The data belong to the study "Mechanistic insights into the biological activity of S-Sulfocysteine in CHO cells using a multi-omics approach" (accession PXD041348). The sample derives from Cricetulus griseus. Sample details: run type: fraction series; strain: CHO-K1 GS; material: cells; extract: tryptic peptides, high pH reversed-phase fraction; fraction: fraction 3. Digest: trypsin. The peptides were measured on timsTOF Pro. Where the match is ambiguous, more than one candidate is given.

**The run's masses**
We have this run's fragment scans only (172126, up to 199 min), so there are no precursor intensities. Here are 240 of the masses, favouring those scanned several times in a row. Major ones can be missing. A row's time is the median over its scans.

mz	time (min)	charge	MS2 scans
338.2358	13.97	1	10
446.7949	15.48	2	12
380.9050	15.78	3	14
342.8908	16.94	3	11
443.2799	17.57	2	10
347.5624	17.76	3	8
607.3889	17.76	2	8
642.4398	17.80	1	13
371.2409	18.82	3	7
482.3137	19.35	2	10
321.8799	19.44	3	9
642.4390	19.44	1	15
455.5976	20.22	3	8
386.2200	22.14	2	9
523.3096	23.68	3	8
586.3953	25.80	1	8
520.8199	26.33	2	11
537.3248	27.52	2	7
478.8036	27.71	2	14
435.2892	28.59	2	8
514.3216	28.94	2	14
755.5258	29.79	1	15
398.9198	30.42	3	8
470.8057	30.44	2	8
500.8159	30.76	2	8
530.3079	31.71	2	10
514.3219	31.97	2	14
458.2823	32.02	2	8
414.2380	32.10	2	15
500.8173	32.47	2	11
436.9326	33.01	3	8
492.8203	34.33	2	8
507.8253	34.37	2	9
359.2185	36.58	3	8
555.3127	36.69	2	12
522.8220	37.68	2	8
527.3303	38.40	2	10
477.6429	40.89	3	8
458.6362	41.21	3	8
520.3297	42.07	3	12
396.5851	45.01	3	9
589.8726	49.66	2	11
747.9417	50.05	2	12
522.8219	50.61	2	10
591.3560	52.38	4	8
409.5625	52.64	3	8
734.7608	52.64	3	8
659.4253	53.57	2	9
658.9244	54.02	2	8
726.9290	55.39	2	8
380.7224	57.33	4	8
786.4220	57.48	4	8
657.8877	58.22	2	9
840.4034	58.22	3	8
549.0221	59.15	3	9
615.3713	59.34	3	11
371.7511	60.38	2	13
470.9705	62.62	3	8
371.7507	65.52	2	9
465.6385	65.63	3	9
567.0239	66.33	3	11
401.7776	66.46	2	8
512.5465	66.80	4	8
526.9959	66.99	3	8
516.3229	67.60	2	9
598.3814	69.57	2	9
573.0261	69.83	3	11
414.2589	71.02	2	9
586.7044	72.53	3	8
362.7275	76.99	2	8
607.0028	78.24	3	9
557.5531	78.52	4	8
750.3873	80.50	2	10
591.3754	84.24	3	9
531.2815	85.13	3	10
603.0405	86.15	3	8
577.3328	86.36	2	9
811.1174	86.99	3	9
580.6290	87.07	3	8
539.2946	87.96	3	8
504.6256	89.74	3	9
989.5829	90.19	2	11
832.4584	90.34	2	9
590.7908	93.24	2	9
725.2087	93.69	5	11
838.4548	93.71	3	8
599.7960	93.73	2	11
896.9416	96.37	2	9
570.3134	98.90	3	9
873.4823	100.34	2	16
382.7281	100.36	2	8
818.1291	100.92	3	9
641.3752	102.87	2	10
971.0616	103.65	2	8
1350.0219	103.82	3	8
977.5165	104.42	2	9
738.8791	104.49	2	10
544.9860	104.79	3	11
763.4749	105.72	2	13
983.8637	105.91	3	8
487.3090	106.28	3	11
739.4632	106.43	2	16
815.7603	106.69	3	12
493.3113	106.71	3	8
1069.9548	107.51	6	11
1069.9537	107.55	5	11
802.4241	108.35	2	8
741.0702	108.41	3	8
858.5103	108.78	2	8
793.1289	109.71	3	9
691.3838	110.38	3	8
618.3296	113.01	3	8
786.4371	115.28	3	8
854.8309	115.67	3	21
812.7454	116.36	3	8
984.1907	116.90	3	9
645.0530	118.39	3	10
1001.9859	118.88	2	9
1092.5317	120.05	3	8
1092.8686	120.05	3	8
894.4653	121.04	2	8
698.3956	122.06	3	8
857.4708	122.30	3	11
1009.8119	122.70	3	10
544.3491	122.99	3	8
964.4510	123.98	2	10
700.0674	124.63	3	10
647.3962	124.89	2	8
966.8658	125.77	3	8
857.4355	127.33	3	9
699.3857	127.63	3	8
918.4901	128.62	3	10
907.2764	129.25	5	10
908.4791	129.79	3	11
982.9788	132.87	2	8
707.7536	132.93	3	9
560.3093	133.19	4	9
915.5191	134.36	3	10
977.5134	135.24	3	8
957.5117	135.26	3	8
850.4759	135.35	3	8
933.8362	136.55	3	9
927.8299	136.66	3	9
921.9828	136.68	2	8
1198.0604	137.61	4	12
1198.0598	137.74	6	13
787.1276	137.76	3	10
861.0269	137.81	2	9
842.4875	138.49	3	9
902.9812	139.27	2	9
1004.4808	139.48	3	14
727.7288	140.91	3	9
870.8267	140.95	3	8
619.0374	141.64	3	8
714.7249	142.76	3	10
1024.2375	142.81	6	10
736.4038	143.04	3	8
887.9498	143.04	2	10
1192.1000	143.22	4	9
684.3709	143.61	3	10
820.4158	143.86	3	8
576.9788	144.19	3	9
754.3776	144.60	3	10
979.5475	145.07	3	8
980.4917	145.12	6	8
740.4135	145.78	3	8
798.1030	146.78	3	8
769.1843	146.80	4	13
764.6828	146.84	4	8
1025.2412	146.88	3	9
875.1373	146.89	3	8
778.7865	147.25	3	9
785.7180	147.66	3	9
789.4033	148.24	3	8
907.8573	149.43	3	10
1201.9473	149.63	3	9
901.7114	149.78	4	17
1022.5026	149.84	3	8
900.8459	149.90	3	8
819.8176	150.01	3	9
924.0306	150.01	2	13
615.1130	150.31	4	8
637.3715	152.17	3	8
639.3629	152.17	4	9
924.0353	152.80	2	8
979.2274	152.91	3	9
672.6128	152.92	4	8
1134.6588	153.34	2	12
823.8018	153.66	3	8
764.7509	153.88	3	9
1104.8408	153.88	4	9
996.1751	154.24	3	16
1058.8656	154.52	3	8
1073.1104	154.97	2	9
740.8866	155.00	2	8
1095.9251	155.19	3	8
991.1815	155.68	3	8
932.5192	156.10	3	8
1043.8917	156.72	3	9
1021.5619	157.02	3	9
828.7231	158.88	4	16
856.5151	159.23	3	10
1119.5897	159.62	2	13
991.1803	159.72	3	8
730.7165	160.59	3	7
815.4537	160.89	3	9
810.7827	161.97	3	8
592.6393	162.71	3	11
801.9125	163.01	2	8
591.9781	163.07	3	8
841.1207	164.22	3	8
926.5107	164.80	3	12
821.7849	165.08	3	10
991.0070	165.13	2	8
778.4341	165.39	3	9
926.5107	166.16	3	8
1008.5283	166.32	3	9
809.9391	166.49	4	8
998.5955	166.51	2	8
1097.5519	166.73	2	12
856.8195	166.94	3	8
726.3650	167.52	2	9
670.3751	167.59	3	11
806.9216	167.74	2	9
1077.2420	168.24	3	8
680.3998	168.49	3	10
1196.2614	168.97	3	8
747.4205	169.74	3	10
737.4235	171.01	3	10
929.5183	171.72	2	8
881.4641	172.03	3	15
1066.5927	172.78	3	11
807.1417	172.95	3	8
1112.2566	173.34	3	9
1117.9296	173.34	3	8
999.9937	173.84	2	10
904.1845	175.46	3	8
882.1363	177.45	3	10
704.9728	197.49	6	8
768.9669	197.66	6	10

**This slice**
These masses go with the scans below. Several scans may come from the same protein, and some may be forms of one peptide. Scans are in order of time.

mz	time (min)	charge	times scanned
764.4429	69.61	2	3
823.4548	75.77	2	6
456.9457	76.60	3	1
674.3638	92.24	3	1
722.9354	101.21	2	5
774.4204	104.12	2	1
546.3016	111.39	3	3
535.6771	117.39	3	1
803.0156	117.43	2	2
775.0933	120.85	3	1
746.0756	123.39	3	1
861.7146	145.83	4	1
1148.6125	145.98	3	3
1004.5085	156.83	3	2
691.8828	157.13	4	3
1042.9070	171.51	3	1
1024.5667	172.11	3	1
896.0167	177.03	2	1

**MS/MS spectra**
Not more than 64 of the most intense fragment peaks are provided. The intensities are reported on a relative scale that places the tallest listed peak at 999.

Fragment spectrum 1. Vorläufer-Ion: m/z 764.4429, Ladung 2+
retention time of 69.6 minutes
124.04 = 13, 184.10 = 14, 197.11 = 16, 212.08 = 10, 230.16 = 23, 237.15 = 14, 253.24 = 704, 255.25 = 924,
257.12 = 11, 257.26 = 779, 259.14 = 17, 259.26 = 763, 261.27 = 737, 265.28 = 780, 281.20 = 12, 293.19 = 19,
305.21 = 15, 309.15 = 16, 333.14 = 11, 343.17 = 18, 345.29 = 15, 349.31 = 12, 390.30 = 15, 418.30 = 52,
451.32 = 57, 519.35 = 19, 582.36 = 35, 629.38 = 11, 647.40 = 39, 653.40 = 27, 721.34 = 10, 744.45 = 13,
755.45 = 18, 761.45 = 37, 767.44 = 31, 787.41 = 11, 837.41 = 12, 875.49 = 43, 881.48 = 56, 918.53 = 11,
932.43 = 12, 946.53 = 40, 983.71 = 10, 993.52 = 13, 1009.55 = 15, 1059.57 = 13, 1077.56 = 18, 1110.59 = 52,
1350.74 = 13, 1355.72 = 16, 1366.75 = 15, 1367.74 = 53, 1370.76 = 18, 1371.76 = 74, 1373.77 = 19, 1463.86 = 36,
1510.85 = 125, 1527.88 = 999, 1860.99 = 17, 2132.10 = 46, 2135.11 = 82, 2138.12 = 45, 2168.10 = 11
Call: [+304.2071]-ITQNNAMK[+304.2071]
Match probability: 0.90
Assignments: 305.21: cleaved tag, 390.30: a1, 418.30: b1, 451.32: y1, 519.35: b2, 582.36: y2, 647.40: b3, 653.40: y3, 761.45: b4, 767.44: y4, 875.49: b5, 881.48: y5, 946.53: b6, 1009.55: y6, 1059.57: b7-H2O, 1077.56: b7, 1110.59: y7, 1527.88: p

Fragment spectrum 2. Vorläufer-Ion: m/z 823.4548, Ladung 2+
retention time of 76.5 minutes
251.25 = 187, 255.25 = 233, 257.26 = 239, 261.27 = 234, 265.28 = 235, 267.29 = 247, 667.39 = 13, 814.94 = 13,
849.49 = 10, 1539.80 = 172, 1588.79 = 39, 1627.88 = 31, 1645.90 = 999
Call: [+304.2071]-NAGSLTMSEK[+304.2071]
Match probability: 0.60
Alternative assignments: something else (confidence 0.40)
Assignments: 667.39: y3, 814.94: p-NH3²⁺, 1645.90: p

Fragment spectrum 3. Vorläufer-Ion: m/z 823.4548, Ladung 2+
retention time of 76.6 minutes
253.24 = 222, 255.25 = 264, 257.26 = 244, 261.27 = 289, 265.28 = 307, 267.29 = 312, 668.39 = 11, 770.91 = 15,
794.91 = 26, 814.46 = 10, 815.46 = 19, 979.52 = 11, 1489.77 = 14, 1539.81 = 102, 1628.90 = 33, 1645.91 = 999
Call: [+304.2071]-NAGSLTMSEK[+304.2071]
Match probability: 0.60
Alternative assignments: something else (confidence 0.40)
Assignments: 814.46: p-H2O²⁺, 979.52: b7, 1645.91: p

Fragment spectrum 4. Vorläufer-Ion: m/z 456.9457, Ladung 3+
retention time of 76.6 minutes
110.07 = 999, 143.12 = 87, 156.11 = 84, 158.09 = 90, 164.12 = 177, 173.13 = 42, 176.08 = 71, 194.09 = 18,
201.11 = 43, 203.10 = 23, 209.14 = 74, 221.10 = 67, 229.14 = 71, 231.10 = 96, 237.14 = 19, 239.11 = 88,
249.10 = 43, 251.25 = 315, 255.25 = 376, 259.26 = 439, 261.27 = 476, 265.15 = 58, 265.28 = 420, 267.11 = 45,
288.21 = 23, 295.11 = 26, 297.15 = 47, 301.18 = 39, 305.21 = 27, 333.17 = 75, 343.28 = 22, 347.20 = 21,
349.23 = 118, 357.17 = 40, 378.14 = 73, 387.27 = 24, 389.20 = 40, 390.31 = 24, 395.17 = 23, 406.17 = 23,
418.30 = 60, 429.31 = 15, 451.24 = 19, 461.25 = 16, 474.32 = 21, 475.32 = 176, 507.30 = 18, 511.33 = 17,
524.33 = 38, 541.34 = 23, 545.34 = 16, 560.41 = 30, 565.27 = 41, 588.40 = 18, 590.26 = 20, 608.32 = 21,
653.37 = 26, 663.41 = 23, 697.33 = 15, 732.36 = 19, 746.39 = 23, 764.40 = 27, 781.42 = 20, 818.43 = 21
Call: [+304.2071]-LGLQEHVIR
Match probability: 0.99
Assignments: 110.07: immonium H, 158.09: y1-NH3, 288.21: y2, 305.21: cleaved tag, 387.27: y3, 395.17: int. QEH, 418.30: b1, 475.32: b2, 507.30: y4-NH3, 524.33: y4, 560.41: a3, 588.40: b3, 653.37: y5, 764.40: y6-NH3, 781.42: y6

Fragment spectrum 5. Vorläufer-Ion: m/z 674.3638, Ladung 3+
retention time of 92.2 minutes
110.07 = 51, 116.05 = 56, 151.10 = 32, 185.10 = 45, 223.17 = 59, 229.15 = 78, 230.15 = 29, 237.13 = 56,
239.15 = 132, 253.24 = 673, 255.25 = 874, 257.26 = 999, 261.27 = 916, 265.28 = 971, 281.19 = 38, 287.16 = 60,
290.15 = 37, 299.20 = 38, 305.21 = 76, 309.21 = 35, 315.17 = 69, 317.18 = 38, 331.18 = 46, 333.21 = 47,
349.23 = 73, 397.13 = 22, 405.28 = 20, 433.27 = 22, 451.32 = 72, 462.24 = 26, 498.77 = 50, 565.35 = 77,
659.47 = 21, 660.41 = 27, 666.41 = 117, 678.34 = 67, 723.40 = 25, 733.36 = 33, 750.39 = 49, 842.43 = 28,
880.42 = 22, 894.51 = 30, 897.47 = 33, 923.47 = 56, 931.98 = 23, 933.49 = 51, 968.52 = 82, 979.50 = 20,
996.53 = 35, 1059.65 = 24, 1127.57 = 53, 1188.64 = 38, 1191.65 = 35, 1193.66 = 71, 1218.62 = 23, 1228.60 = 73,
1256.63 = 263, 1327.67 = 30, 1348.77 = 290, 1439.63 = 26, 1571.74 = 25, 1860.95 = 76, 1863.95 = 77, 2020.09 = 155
Call: [+304.2071]-RC[+57.0215]EFVMEVTNK[+304.2071]
Match probability: 0.90
Assignments: 305.21: cleaved tag, 451.32: y1, 498.77: b5²⁺, 666.41: y3, 678.34: b8²⁺, 733.36: b3-NH3, 750.39: b3, 880.42: b4-NH3, 894.51: y5, 897.47: b4, 979.50: b5-NH3, 996.53: b5, 1127.57: b6

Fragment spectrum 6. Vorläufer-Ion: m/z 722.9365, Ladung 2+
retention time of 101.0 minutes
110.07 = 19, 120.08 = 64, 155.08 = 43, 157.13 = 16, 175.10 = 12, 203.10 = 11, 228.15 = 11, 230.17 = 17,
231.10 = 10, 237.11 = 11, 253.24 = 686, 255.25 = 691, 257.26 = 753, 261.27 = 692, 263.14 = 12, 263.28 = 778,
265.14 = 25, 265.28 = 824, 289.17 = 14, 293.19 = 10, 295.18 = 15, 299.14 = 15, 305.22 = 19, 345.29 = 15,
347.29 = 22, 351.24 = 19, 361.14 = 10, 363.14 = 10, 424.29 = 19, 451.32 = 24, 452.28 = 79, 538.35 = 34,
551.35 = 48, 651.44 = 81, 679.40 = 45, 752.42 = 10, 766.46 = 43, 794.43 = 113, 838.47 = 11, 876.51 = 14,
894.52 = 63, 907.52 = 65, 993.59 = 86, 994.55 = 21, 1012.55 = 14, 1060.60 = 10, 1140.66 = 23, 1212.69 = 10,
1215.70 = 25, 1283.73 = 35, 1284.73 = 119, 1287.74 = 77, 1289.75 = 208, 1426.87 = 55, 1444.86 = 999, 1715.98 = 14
Call: [+304.2071]-FVQDLSK[+304.2071]
Match probability: 0.90
Assignments: 120.08: immonium F, 424.29: a1, 451.32: y1, 452.28: b1, 538.35: y2, 551.35: b2, 651.44: y3, 679.40: b3, 766.46: y4, 794.43: b4, 876.51: y5-H2O, 894.52: y5, 907.52: b5, 993.59: y6, 994.55: b6, 1444.86: p

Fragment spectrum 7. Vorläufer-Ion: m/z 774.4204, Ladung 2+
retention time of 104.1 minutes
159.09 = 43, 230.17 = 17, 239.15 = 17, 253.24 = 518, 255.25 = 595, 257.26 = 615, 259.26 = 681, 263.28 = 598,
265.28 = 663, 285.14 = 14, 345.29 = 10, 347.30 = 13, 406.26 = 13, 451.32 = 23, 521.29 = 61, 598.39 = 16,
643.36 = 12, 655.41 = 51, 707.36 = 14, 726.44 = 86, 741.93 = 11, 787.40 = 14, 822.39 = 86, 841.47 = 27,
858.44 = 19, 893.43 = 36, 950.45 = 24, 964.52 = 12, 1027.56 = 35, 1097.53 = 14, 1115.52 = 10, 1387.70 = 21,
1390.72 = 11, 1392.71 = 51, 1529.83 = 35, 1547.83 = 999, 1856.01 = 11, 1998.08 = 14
Call: [+304.2071]-TDWDAGFK[+304.2071]
Match probability: 0.90
Assignments: 159.09: immonium W, 406.26: b1, 451.32: y1, 521.29: b2, 598.39: y2, 655.41: y3, 707.36: b3, 726.44: y4, 822.39: b4, 841.47: y5, 893.43: b5, 950.45: b6, 1027.56: y6, 1097.53: b7, 1547.83: p

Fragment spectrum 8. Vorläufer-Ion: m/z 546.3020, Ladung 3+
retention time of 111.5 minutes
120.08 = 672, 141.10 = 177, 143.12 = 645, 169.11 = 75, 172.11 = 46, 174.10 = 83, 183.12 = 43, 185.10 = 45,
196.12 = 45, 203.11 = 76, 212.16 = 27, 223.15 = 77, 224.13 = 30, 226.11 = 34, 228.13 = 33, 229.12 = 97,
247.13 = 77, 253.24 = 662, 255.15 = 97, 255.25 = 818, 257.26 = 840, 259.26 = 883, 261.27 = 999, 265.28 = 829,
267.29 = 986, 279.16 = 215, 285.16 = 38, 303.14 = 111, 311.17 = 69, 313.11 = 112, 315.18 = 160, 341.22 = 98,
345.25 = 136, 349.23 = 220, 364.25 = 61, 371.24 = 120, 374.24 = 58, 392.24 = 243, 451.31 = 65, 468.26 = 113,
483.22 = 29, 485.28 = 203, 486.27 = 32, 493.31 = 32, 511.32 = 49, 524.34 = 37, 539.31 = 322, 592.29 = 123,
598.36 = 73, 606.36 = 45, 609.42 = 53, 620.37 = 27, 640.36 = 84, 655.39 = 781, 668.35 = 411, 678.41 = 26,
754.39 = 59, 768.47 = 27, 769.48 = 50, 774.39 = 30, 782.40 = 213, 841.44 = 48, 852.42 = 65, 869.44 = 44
Call: [+304.2071]-SFENSLGINVPR
Match probability: 0.99
Assignments: 120.08: immonium F, 255.15: y2-NH3, 364.25: a1, 371.24: y3, 392.24: b1, 468.26: y4-NH3, 485.28: y4, 511.32: a2, 539.31: b2, 598.36: y5, 640.36: a3, 655.39: y6, 668.35: b3, 768.47: y7, 782.40: b4, 841.44: a5, 869.44: b5

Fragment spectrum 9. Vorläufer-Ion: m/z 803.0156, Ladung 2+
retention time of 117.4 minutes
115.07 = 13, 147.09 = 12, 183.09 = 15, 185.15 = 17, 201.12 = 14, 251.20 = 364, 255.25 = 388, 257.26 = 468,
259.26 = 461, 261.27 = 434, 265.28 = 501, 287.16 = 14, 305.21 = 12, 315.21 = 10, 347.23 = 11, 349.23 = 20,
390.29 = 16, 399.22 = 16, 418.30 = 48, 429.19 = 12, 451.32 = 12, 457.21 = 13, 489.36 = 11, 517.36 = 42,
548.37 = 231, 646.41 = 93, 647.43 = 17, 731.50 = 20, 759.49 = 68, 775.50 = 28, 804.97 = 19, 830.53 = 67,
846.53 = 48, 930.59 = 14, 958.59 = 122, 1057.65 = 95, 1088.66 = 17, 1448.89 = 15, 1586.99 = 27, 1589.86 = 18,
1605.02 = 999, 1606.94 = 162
Call: [+304.2071]-LVEIAQVPK[+304.2071]
Match probability: 0.99
Assignments: 305.21: cleaved tag, 418.30: b1, 451.32: y1, 517.36: b2, 548.37: y2, 646.41: b3, 647.43: y3, 731.50: a4, 759.49: b4, 775.50: y4, 830.53: b5, 846.53: y5, 930.59: a6, 958.59: b6, 1057.65: b7, 1088.66: y7, 1605.02: p

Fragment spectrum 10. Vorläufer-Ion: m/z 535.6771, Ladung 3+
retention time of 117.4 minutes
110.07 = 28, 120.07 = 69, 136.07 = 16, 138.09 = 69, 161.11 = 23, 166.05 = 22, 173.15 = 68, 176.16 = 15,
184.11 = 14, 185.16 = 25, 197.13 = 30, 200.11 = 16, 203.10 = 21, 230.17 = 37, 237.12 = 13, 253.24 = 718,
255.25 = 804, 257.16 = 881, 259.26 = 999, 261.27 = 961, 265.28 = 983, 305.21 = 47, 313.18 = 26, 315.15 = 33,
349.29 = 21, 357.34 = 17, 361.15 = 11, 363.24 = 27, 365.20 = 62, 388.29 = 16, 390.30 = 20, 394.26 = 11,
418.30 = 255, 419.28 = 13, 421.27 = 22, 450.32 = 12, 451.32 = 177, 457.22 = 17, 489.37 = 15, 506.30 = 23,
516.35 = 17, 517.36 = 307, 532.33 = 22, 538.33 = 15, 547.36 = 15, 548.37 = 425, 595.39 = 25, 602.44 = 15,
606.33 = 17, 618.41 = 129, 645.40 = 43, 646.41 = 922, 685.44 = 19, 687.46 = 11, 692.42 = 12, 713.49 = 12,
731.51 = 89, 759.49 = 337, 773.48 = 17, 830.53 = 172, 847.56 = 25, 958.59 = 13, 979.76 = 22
Same neutral mass as scan 9, in a different charge state and at about the same time. The peaks in common include that scan's b1, b2, b3, b4, b5, b6, y1 and y2.
Call: [+304.2071]-LVEIAQVPK[+304.2071]
Match probability: 0.99
Assignments: 305.21: cleaved tag, 313.18: int. IAQ, 418.30: b1, 451.32: y1, 489.37: a2, 517.36: b2, 548.37: y2, 618.41: a3, 646.41: b3, 759.49: b4, 830.53: b5, 958.59: b6

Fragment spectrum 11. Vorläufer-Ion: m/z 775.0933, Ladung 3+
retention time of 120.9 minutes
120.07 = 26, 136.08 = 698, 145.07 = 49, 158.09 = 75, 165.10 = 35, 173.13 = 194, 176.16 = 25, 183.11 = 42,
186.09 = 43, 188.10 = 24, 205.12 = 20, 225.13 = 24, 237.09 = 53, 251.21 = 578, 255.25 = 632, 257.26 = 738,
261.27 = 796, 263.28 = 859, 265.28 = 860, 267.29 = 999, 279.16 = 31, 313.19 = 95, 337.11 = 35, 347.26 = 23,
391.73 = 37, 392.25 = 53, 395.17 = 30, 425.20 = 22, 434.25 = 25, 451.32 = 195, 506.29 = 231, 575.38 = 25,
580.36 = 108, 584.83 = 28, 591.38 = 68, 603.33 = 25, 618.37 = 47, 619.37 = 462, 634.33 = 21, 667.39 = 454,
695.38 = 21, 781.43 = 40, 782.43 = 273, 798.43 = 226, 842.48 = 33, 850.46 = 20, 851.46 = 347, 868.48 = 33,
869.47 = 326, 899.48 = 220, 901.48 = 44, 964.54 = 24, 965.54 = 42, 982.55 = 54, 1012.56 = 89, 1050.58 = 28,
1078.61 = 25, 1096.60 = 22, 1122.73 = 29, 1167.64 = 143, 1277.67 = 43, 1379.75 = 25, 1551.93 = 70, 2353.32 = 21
Call: [+304.2071]-SNLYSLNAGSLTMSEK[+304.2071]
Match probability: 0.90
Assignments: 136.08: immonium Y, 392.25: b1, 451.32: y1, 506.29: b2, 580.36: y2, 591.38: a3, 619.37: b3, 667.39: y3, 782.43: b4, 798.43: y4, 851.46: b5-H2O, 869.47: b5, 899.48: y5, 964.54: b6-H2O, 982.55: b6, 1012.56: y6, 1096.60: b7, 1167.64: b8

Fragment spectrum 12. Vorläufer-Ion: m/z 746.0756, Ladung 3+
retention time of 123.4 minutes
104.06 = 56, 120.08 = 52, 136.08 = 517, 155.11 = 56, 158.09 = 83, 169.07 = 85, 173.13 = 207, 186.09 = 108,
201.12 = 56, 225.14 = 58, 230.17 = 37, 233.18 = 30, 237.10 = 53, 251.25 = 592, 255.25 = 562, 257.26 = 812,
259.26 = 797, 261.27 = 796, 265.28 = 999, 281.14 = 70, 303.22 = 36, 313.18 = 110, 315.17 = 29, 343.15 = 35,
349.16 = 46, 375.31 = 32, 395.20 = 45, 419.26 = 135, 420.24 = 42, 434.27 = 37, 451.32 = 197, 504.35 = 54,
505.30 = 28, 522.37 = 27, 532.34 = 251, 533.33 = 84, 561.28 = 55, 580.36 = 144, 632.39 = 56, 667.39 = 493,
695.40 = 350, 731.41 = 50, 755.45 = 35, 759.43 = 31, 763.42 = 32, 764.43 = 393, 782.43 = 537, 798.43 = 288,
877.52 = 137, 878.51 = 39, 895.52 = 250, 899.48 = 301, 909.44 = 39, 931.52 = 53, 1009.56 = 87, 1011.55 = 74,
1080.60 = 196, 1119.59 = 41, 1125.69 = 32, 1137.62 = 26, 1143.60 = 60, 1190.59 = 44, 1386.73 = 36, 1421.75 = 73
Against scan 11, the neutral mass is about 87.05 Da lighter. The peaks in common include scan 11's y1, y2, y3, y4 and y5. Moved by the same mass: that scan's b5 to 782.43 (b4 here), b6 to 895.52 (b5 here), b7 to 1009.56 (b6 here), b8 to 1080.60 (b7 here).
Call: [+304.2071]-NLYSLNAGSLTMSEK[+304.2071]
Match probability: 0.99
Assignments: 136.08: immonium Y, 158.09: int. NA-CO, 186.09: int. NA, 201.12: int. SL, 419.26: b1, 451.32: y1, 504.35: a2, 532.34: b2, 580.36: y2, 667.39: y3, 695.40: b3, 764.43: b4-H2O, 782.43: b4, 798.43: y4, 895.52: b5, 899.48: y5, 1009.56: b6, 1080.60: b7, 1137.62: b8, 1421.75: b11-NH3

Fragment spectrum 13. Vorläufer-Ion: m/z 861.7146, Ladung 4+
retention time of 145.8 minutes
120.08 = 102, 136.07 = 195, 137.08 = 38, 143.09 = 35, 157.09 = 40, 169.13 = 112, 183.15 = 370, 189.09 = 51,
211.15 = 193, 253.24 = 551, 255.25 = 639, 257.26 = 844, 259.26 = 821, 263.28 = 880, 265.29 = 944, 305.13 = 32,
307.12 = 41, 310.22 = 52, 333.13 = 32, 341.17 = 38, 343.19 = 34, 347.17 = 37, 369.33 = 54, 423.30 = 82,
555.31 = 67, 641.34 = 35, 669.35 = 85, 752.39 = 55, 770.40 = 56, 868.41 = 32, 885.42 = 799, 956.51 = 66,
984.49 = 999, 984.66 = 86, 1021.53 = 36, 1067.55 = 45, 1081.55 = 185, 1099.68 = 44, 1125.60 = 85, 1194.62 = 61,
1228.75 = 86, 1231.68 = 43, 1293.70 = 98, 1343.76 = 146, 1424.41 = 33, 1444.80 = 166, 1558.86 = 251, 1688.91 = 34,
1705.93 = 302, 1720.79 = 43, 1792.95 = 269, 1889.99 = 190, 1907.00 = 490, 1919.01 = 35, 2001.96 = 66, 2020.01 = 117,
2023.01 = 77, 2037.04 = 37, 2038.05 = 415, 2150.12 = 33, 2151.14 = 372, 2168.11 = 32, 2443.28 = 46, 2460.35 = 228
Call: [+304.2071]-SYNTDVPLVLMNSFNTDEDTK[+304.2071]K[+304.2071]
Match probability: 0.99
Assignments: 120.08: immonium F, 136.07: immonium Y, 183.15: int. PL-CO, 211.15: int. PL, 423.30: int. PLVL, 555.31: b2, 669.35: b3, 752.39: b4-H2O, 770.40: b4, 868.41: b5-NH3, 885.42: b5, 984.49: b6, 984.66: y3, 1067.55: y13-NH3²⁺, 1081.55: b7, 1099.68: y4, 1125.60: y14²⁺, 1194.62: b8, 1228.75: y5, 1293.70: b9, 1343.76: y6, 1444.80: y7, 1558.86: y8, 1688.91: y9-NH3, 1705.93: y9, 1792.95: y10, 1889.99: y11-NH3, 1907.00: y11, 2020.01: y12-H2O, 2038.05: y12, 2151.14: y13, 2443.28: y16-NH3, 2460.35: y16

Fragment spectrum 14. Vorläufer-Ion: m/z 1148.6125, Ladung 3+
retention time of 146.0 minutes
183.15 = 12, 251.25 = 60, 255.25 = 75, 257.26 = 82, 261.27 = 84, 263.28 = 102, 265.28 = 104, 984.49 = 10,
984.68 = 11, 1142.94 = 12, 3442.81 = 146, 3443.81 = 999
Call: [+304.2071]-SYNTDVPLVLMNSFNTDEDTK[+304.2071]K[+304.2071]
Match probability: 0.60
Alternative assignments: something else (confidence 0.40)
Assignments: 984.49: b6, 984.68: y3, 1142.94: p-NH3³⁺, 3443.81: p

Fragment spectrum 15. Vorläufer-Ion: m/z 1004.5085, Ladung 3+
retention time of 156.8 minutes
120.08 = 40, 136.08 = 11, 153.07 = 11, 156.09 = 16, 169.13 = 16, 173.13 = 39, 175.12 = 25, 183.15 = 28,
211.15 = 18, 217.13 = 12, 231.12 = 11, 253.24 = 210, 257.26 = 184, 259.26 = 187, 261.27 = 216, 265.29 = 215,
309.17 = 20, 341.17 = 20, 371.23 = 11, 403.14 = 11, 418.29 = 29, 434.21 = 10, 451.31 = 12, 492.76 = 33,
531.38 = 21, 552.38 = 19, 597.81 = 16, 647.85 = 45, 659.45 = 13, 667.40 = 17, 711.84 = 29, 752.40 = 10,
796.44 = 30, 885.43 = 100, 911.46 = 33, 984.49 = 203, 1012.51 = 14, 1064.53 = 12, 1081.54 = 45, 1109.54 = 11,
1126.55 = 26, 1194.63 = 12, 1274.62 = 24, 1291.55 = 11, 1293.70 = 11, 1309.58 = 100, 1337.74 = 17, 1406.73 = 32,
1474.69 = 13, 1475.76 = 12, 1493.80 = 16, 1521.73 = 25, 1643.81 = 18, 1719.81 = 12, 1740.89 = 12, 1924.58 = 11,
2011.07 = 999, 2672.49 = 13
Relative to scan 13, the neutral mass is about 432.33 Da lighter. Recurring here: scan 13's b5, b6, b7, b8 and b9. Shifted by that mass: that scan's y5 to 796.44 (y4 here), y8 to 1126.55 (y7 here), y11 to 1474.69 (y10 here).
Call: [+304.2071]-SYNTDVPLVLMNSFNTDEDTK[+304.2071]
Match probability: 0.99
Assignments: 120.08: immonium F, 136.08: immonium Y, 451.31: y1, 552.38: y2, 667.40: y3, 752.40: b4-H2O, 796.44: y4, 885.43: b5, 911.46: y5, 984.49: b6, 1012.51: y6, 1064.53: b7-NH3, 1081.54: b7, 1109.54: y7-NH3, 1126.55: y7, 1194.63: b8, 1293.70: b9, 1474.69: y10

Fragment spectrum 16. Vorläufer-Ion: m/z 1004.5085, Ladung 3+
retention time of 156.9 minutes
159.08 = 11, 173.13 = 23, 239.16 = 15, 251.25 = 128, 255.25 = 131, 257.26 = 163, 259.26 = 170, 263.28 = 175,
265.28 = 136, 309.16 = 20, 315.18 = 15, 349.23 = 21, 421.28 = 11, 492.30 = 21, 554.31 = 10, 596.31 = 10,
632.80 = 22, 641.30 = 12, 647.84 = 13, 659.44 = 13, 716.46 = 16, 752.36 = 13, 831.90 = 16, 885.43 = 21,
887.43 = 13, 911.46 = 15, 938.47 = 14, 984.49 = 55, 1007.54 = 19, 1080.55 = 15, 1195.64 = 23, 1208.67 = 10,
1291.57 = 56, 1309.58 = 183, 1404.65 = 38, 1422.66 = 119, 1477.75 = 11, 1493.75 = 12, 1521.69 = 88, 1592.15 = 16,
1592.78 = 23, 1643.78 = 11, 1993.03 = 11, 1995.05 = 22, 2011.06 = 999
The same precursor as scan 15 and at about the same time. The peaks in common include scan 15's b5, b6 and y5.
Call: [+304.2071]-SYNTDVPLVLMNSFNTDEDTK[+304.2071]
Match probability: 0.60
Alternative assignments: something else (confidence 0.40)
Assignments: 885.43: b5, 911.46: y5, 984.49: b6

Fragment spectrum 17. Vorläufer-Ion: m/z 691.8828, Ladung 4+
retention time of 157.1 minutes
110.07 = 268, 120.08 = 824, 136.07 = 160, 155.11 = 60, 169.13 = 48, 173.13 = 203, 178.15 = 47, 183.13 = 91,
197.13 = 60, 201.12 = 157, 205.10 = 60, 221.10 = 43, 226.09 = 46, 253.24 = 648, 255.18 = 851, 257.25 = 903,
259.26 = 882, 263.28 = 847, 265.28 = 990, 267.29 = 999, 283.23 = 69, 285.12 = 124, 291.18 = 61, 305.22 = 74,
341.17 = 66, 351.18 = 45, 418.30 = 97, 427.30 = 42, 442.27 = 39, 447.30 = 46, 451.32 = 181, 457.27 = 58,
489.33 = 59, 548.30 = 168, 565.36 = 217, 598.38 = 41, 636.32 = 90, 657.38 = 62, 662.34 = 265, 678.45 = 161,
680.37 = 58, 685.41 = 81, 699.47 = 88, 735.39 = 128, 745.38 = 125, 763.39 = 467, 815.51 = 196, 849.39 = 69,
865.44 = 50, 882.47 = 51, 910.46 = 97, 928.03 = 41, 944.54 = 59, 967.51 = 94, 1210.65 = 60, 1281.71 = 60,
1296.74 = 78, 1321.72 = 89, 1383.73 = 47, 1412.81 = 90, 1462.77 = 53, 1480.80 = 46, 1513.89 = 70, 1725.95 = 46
Call: [+304.2071]-NENTFLDLTVQQIEHLNK[+304.2071]
Match probability: 0.99
Assignments: 110.07: immonium H, 120.08: immonium F, 305.22: cleaved tag, 442.27: int. LTVQ, 451.32: y1, 548.30: b2, 565.36: y2, 657.38: y8²⁺, 662.34: b3, 678.45: y3, 745.38: b4-H2O, 763.39: b4, 815.51: y4, 882.47: a5, 910.46: b5, 928.03: y13²⁺, 944.54: y5, 1296.74: y8-NH3, 1412.81: y9, 1513.89: y10

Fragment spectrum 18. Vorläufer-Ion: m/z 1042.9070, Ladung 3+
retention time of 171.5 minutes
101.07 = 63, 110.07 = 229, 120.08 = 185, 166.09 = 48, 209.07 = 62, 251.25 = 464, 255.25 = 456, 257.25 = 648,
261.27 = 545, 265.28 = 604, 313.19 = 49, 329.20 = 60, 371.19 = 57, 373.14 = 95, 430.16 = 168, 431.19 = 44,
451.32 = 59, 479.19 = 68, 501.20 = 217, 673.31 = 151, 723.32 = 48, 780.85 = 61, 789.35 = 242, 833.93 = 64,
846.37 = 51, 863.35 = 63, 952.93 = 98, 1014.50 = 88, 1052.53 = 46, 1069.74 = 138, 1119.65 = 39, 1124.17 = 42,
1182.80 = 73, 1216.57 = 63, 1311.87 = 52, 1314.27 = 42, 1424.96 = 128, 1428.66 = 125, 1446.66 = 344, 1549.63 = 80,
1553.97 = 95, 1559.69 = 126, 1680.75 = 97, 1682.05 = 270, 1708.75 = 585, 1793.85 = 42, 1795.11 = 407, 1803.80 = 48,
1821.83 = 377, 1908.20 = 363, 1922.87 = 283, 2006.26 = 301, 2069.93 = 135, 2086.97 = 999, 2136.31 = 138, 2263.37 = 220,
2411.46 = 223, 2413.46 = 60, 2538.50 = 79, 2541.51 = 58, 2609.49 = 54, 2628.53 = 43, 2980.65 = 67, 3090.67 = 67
Call: [+42.0106]-SQDGASQFQEVILQELELSVK[+304.2071]K[+304.2071]
Match probability: 0.99
Assignments: 101.07: immonium Q, 120.08: immonium F, 371.19: int. LQE, 373.14: b3, 430.16: b4, 451.32: y1, 863.35: b8, 1069.74: y4, 1124.17: y14-NH3²⁺, 1182.80: y5, 1311.87: y6, 1424.96: y7, 1428.66: b13-NH3, 1553.97: y8, 1682.05: y9, 1795.11: y10, 1908.20: y11, 2136.31: y13, 2411.46: y15, 2609.49: y17-NH3, 2980.65: y21-NH3

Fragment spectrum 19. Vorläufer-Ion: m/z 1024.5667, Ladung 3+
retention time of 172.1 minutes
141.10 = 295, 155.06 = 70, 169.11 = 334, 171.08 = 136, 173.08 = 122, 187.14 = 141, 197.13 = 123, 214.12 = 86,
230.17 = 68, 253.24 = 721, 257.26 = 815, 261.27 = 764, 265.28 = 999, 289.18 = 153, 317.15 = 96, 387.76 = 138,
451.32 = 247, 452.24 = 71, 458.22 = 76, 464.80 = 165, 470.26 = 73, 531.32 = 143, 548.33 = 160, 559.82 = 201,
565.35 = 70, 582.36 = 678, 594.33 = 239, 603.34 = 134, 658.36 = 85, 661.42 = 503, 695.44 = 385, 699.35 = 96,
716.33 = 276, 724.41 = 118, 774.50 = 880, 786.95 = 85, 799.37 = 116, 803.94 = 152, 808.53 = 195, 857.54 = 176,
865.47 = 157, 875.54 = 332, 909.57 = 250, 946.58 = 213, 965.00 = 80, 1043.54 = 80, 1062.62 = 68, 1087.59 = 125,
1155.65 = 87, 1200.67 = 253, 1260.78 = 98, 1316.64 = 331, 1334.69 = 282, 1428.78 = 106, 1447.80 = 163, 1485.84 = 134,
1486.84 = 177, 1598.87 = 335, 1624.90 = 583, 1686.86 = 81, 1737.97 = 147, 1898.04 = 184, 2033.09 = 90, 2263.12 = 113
Call: [+304.2071]-TAAIITADGSEIPASTLMDTLLMK[+304.2071]
Match probability: 0.99
Assignments: 451.32: y1, 470.26: int. PASTL, 548.33: b3, 582.36: y2, 661.42: b4, 695.44: y3, 774.50: b5, 803.94: y12-H2O²⁺, 808.53: y4, 857.54: b6-H2O, 875.54: b6, 909.57: y5, 946.58: b7, 1155.65: y7, 1334.69: b11, 1447.80: b12, 1624.90: y12, 1737.97: y13

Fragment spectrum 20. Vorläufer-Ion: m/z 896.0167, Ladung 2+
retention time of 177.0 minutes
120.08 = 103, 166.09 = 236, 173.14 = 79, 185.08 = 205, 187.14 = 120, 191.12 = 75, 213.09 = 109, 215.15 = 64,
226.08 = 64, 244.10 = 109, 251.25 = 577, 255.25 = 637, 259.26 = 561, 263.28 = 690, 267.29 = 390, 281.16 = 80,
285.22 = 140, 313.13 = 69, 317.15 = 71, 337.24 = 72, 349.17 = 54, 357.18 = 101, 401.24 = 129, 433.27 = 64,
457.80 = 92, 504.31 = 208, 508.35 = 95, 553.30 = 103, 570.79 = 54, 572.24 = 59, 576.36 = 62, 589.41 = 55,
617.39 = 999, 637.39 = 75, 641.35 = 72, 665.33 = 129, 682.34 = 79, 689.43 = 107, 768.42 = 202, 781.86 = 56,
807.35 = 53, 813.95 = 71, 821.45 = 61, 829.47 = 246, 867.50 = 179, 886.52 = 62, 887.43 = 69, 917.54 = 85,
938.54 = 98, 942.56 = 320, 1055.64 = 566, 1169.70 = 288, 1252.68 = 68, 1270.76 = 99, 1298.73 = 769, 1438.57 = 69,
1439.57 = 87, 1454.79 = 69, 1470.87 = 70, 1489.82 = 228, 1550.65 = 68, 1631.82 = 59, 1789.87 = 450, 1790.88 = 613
Call: [+304.2071]-QAIPDIINEILTF
Match probability: 0.99
Assignments: 166.09: y1, 357.18: int. INE, 433.27: b1, 504.31: b2, 553.30: int. PDIIN, 589.41: a3, 617.39: b3, 682.34: int. PDIINE, 829.47: b5, 942.56: b6, 1055.64: b7, 1169.70: b8, 1298.73: b9

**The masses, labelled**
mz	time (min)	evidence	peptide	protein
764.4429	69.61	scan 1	[+304.2071]-ITQNNAMK[+304.2071]	U1 small nuclear ribonucleoprotein A (G3HNR3)
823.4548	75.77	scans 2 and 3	[+304.2071]-NAGSLTMSEK[+304.2071] (uncertain)	UGP2, if the peptide is right
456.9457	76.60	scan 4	[+304.2071]-LGLQEHVIR	Mitogen-activated protein kinase kinase kinase 4 (G3HGQ5)
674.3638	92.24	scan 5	[+304.2071]-RC[+57.0215]EFVMEVTNK[+304.2071]	UGP2
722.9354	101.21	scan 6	[+304.2071]-FVQDLSK[+304.2071]	UGP2
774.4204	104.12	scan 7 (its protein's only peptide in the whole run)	[+304.2071]-TDWDAGFK[+304.2071]	Ncbp2 (rests on one peptide)
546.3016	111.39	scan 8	[+304.2071]-SFENSLGINVPR	UGP2
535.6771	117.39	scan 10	[+304.2071]-LVEIAQVPK[+304.2071]	UGP2
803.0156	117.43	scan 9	[+304.2071]-LVEIAQVPK[+304.2071]	UGP2
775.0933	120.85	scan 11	[+304.2071]-SNLYSLNAGSLTMSEK[+304.2071]	UGP2
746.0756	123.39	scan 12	[+304.2071]-NLYSLNAGSLTMSEK[+304.2071]	UGP2
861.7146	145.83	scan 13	[+304.2071]-SYNTDVPLVLMNSFNTDEDTK[+304.2071]K[+304.2071]	UGP2
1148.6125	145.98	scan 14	[+304.2071]-SYNTDVPLVLMNSFNTDEDTK[+304.2071]K[+304.2071] (uncertain)	UGP2, if the peptide is right
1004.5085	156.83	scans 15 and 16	[+304.2071]-SYNTDVPLVLMNSFNTDEDTK[+304.2071]	UGP2
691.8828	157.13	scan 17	[+304.2071]-NENTFLDLTVQQIEHLNK[+304.2071]	UGP2
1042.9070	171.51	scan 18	[+42.0106]-SQDGASQFQEVILQELELSVK[+304.2071]K[+304.2071]	UGP2
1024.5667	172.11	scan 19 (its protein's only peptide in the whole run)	[+304.2071]-TAAIITADGSEIPASTLMDTLLMK[+304.2071]	Calcium uniporter protein (A0A8C2M3L4) (rests on one peptide)
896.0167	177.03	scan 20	[+304.2071]-QAIPDIINEILTF	Mitogen-activated protein kinase kinase kinase 4 (G3HGQ5)

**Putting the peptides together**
- Scans 4 and 20: 2 peptides of Mitogen-activated protein kinase kinase kinase 4 (I79_009795, G3HGQ5). These scans cover residues 680-692 and 1556-1564 of its 1824 residues.
- Scans 5, 6, 8, 9, 10, 11, 12, 13, 15, 17 and 18: 10 peptides of UTP--glucose-1-phosphate uridylyltransferase (UGP2, O35156). These scans cover residues 4-10, 13-34, 134-173, 275-285, 304-312, 378-389 and 406-421 of its 508 residues. Scans 2, 3, 14 and 16 may belong here too.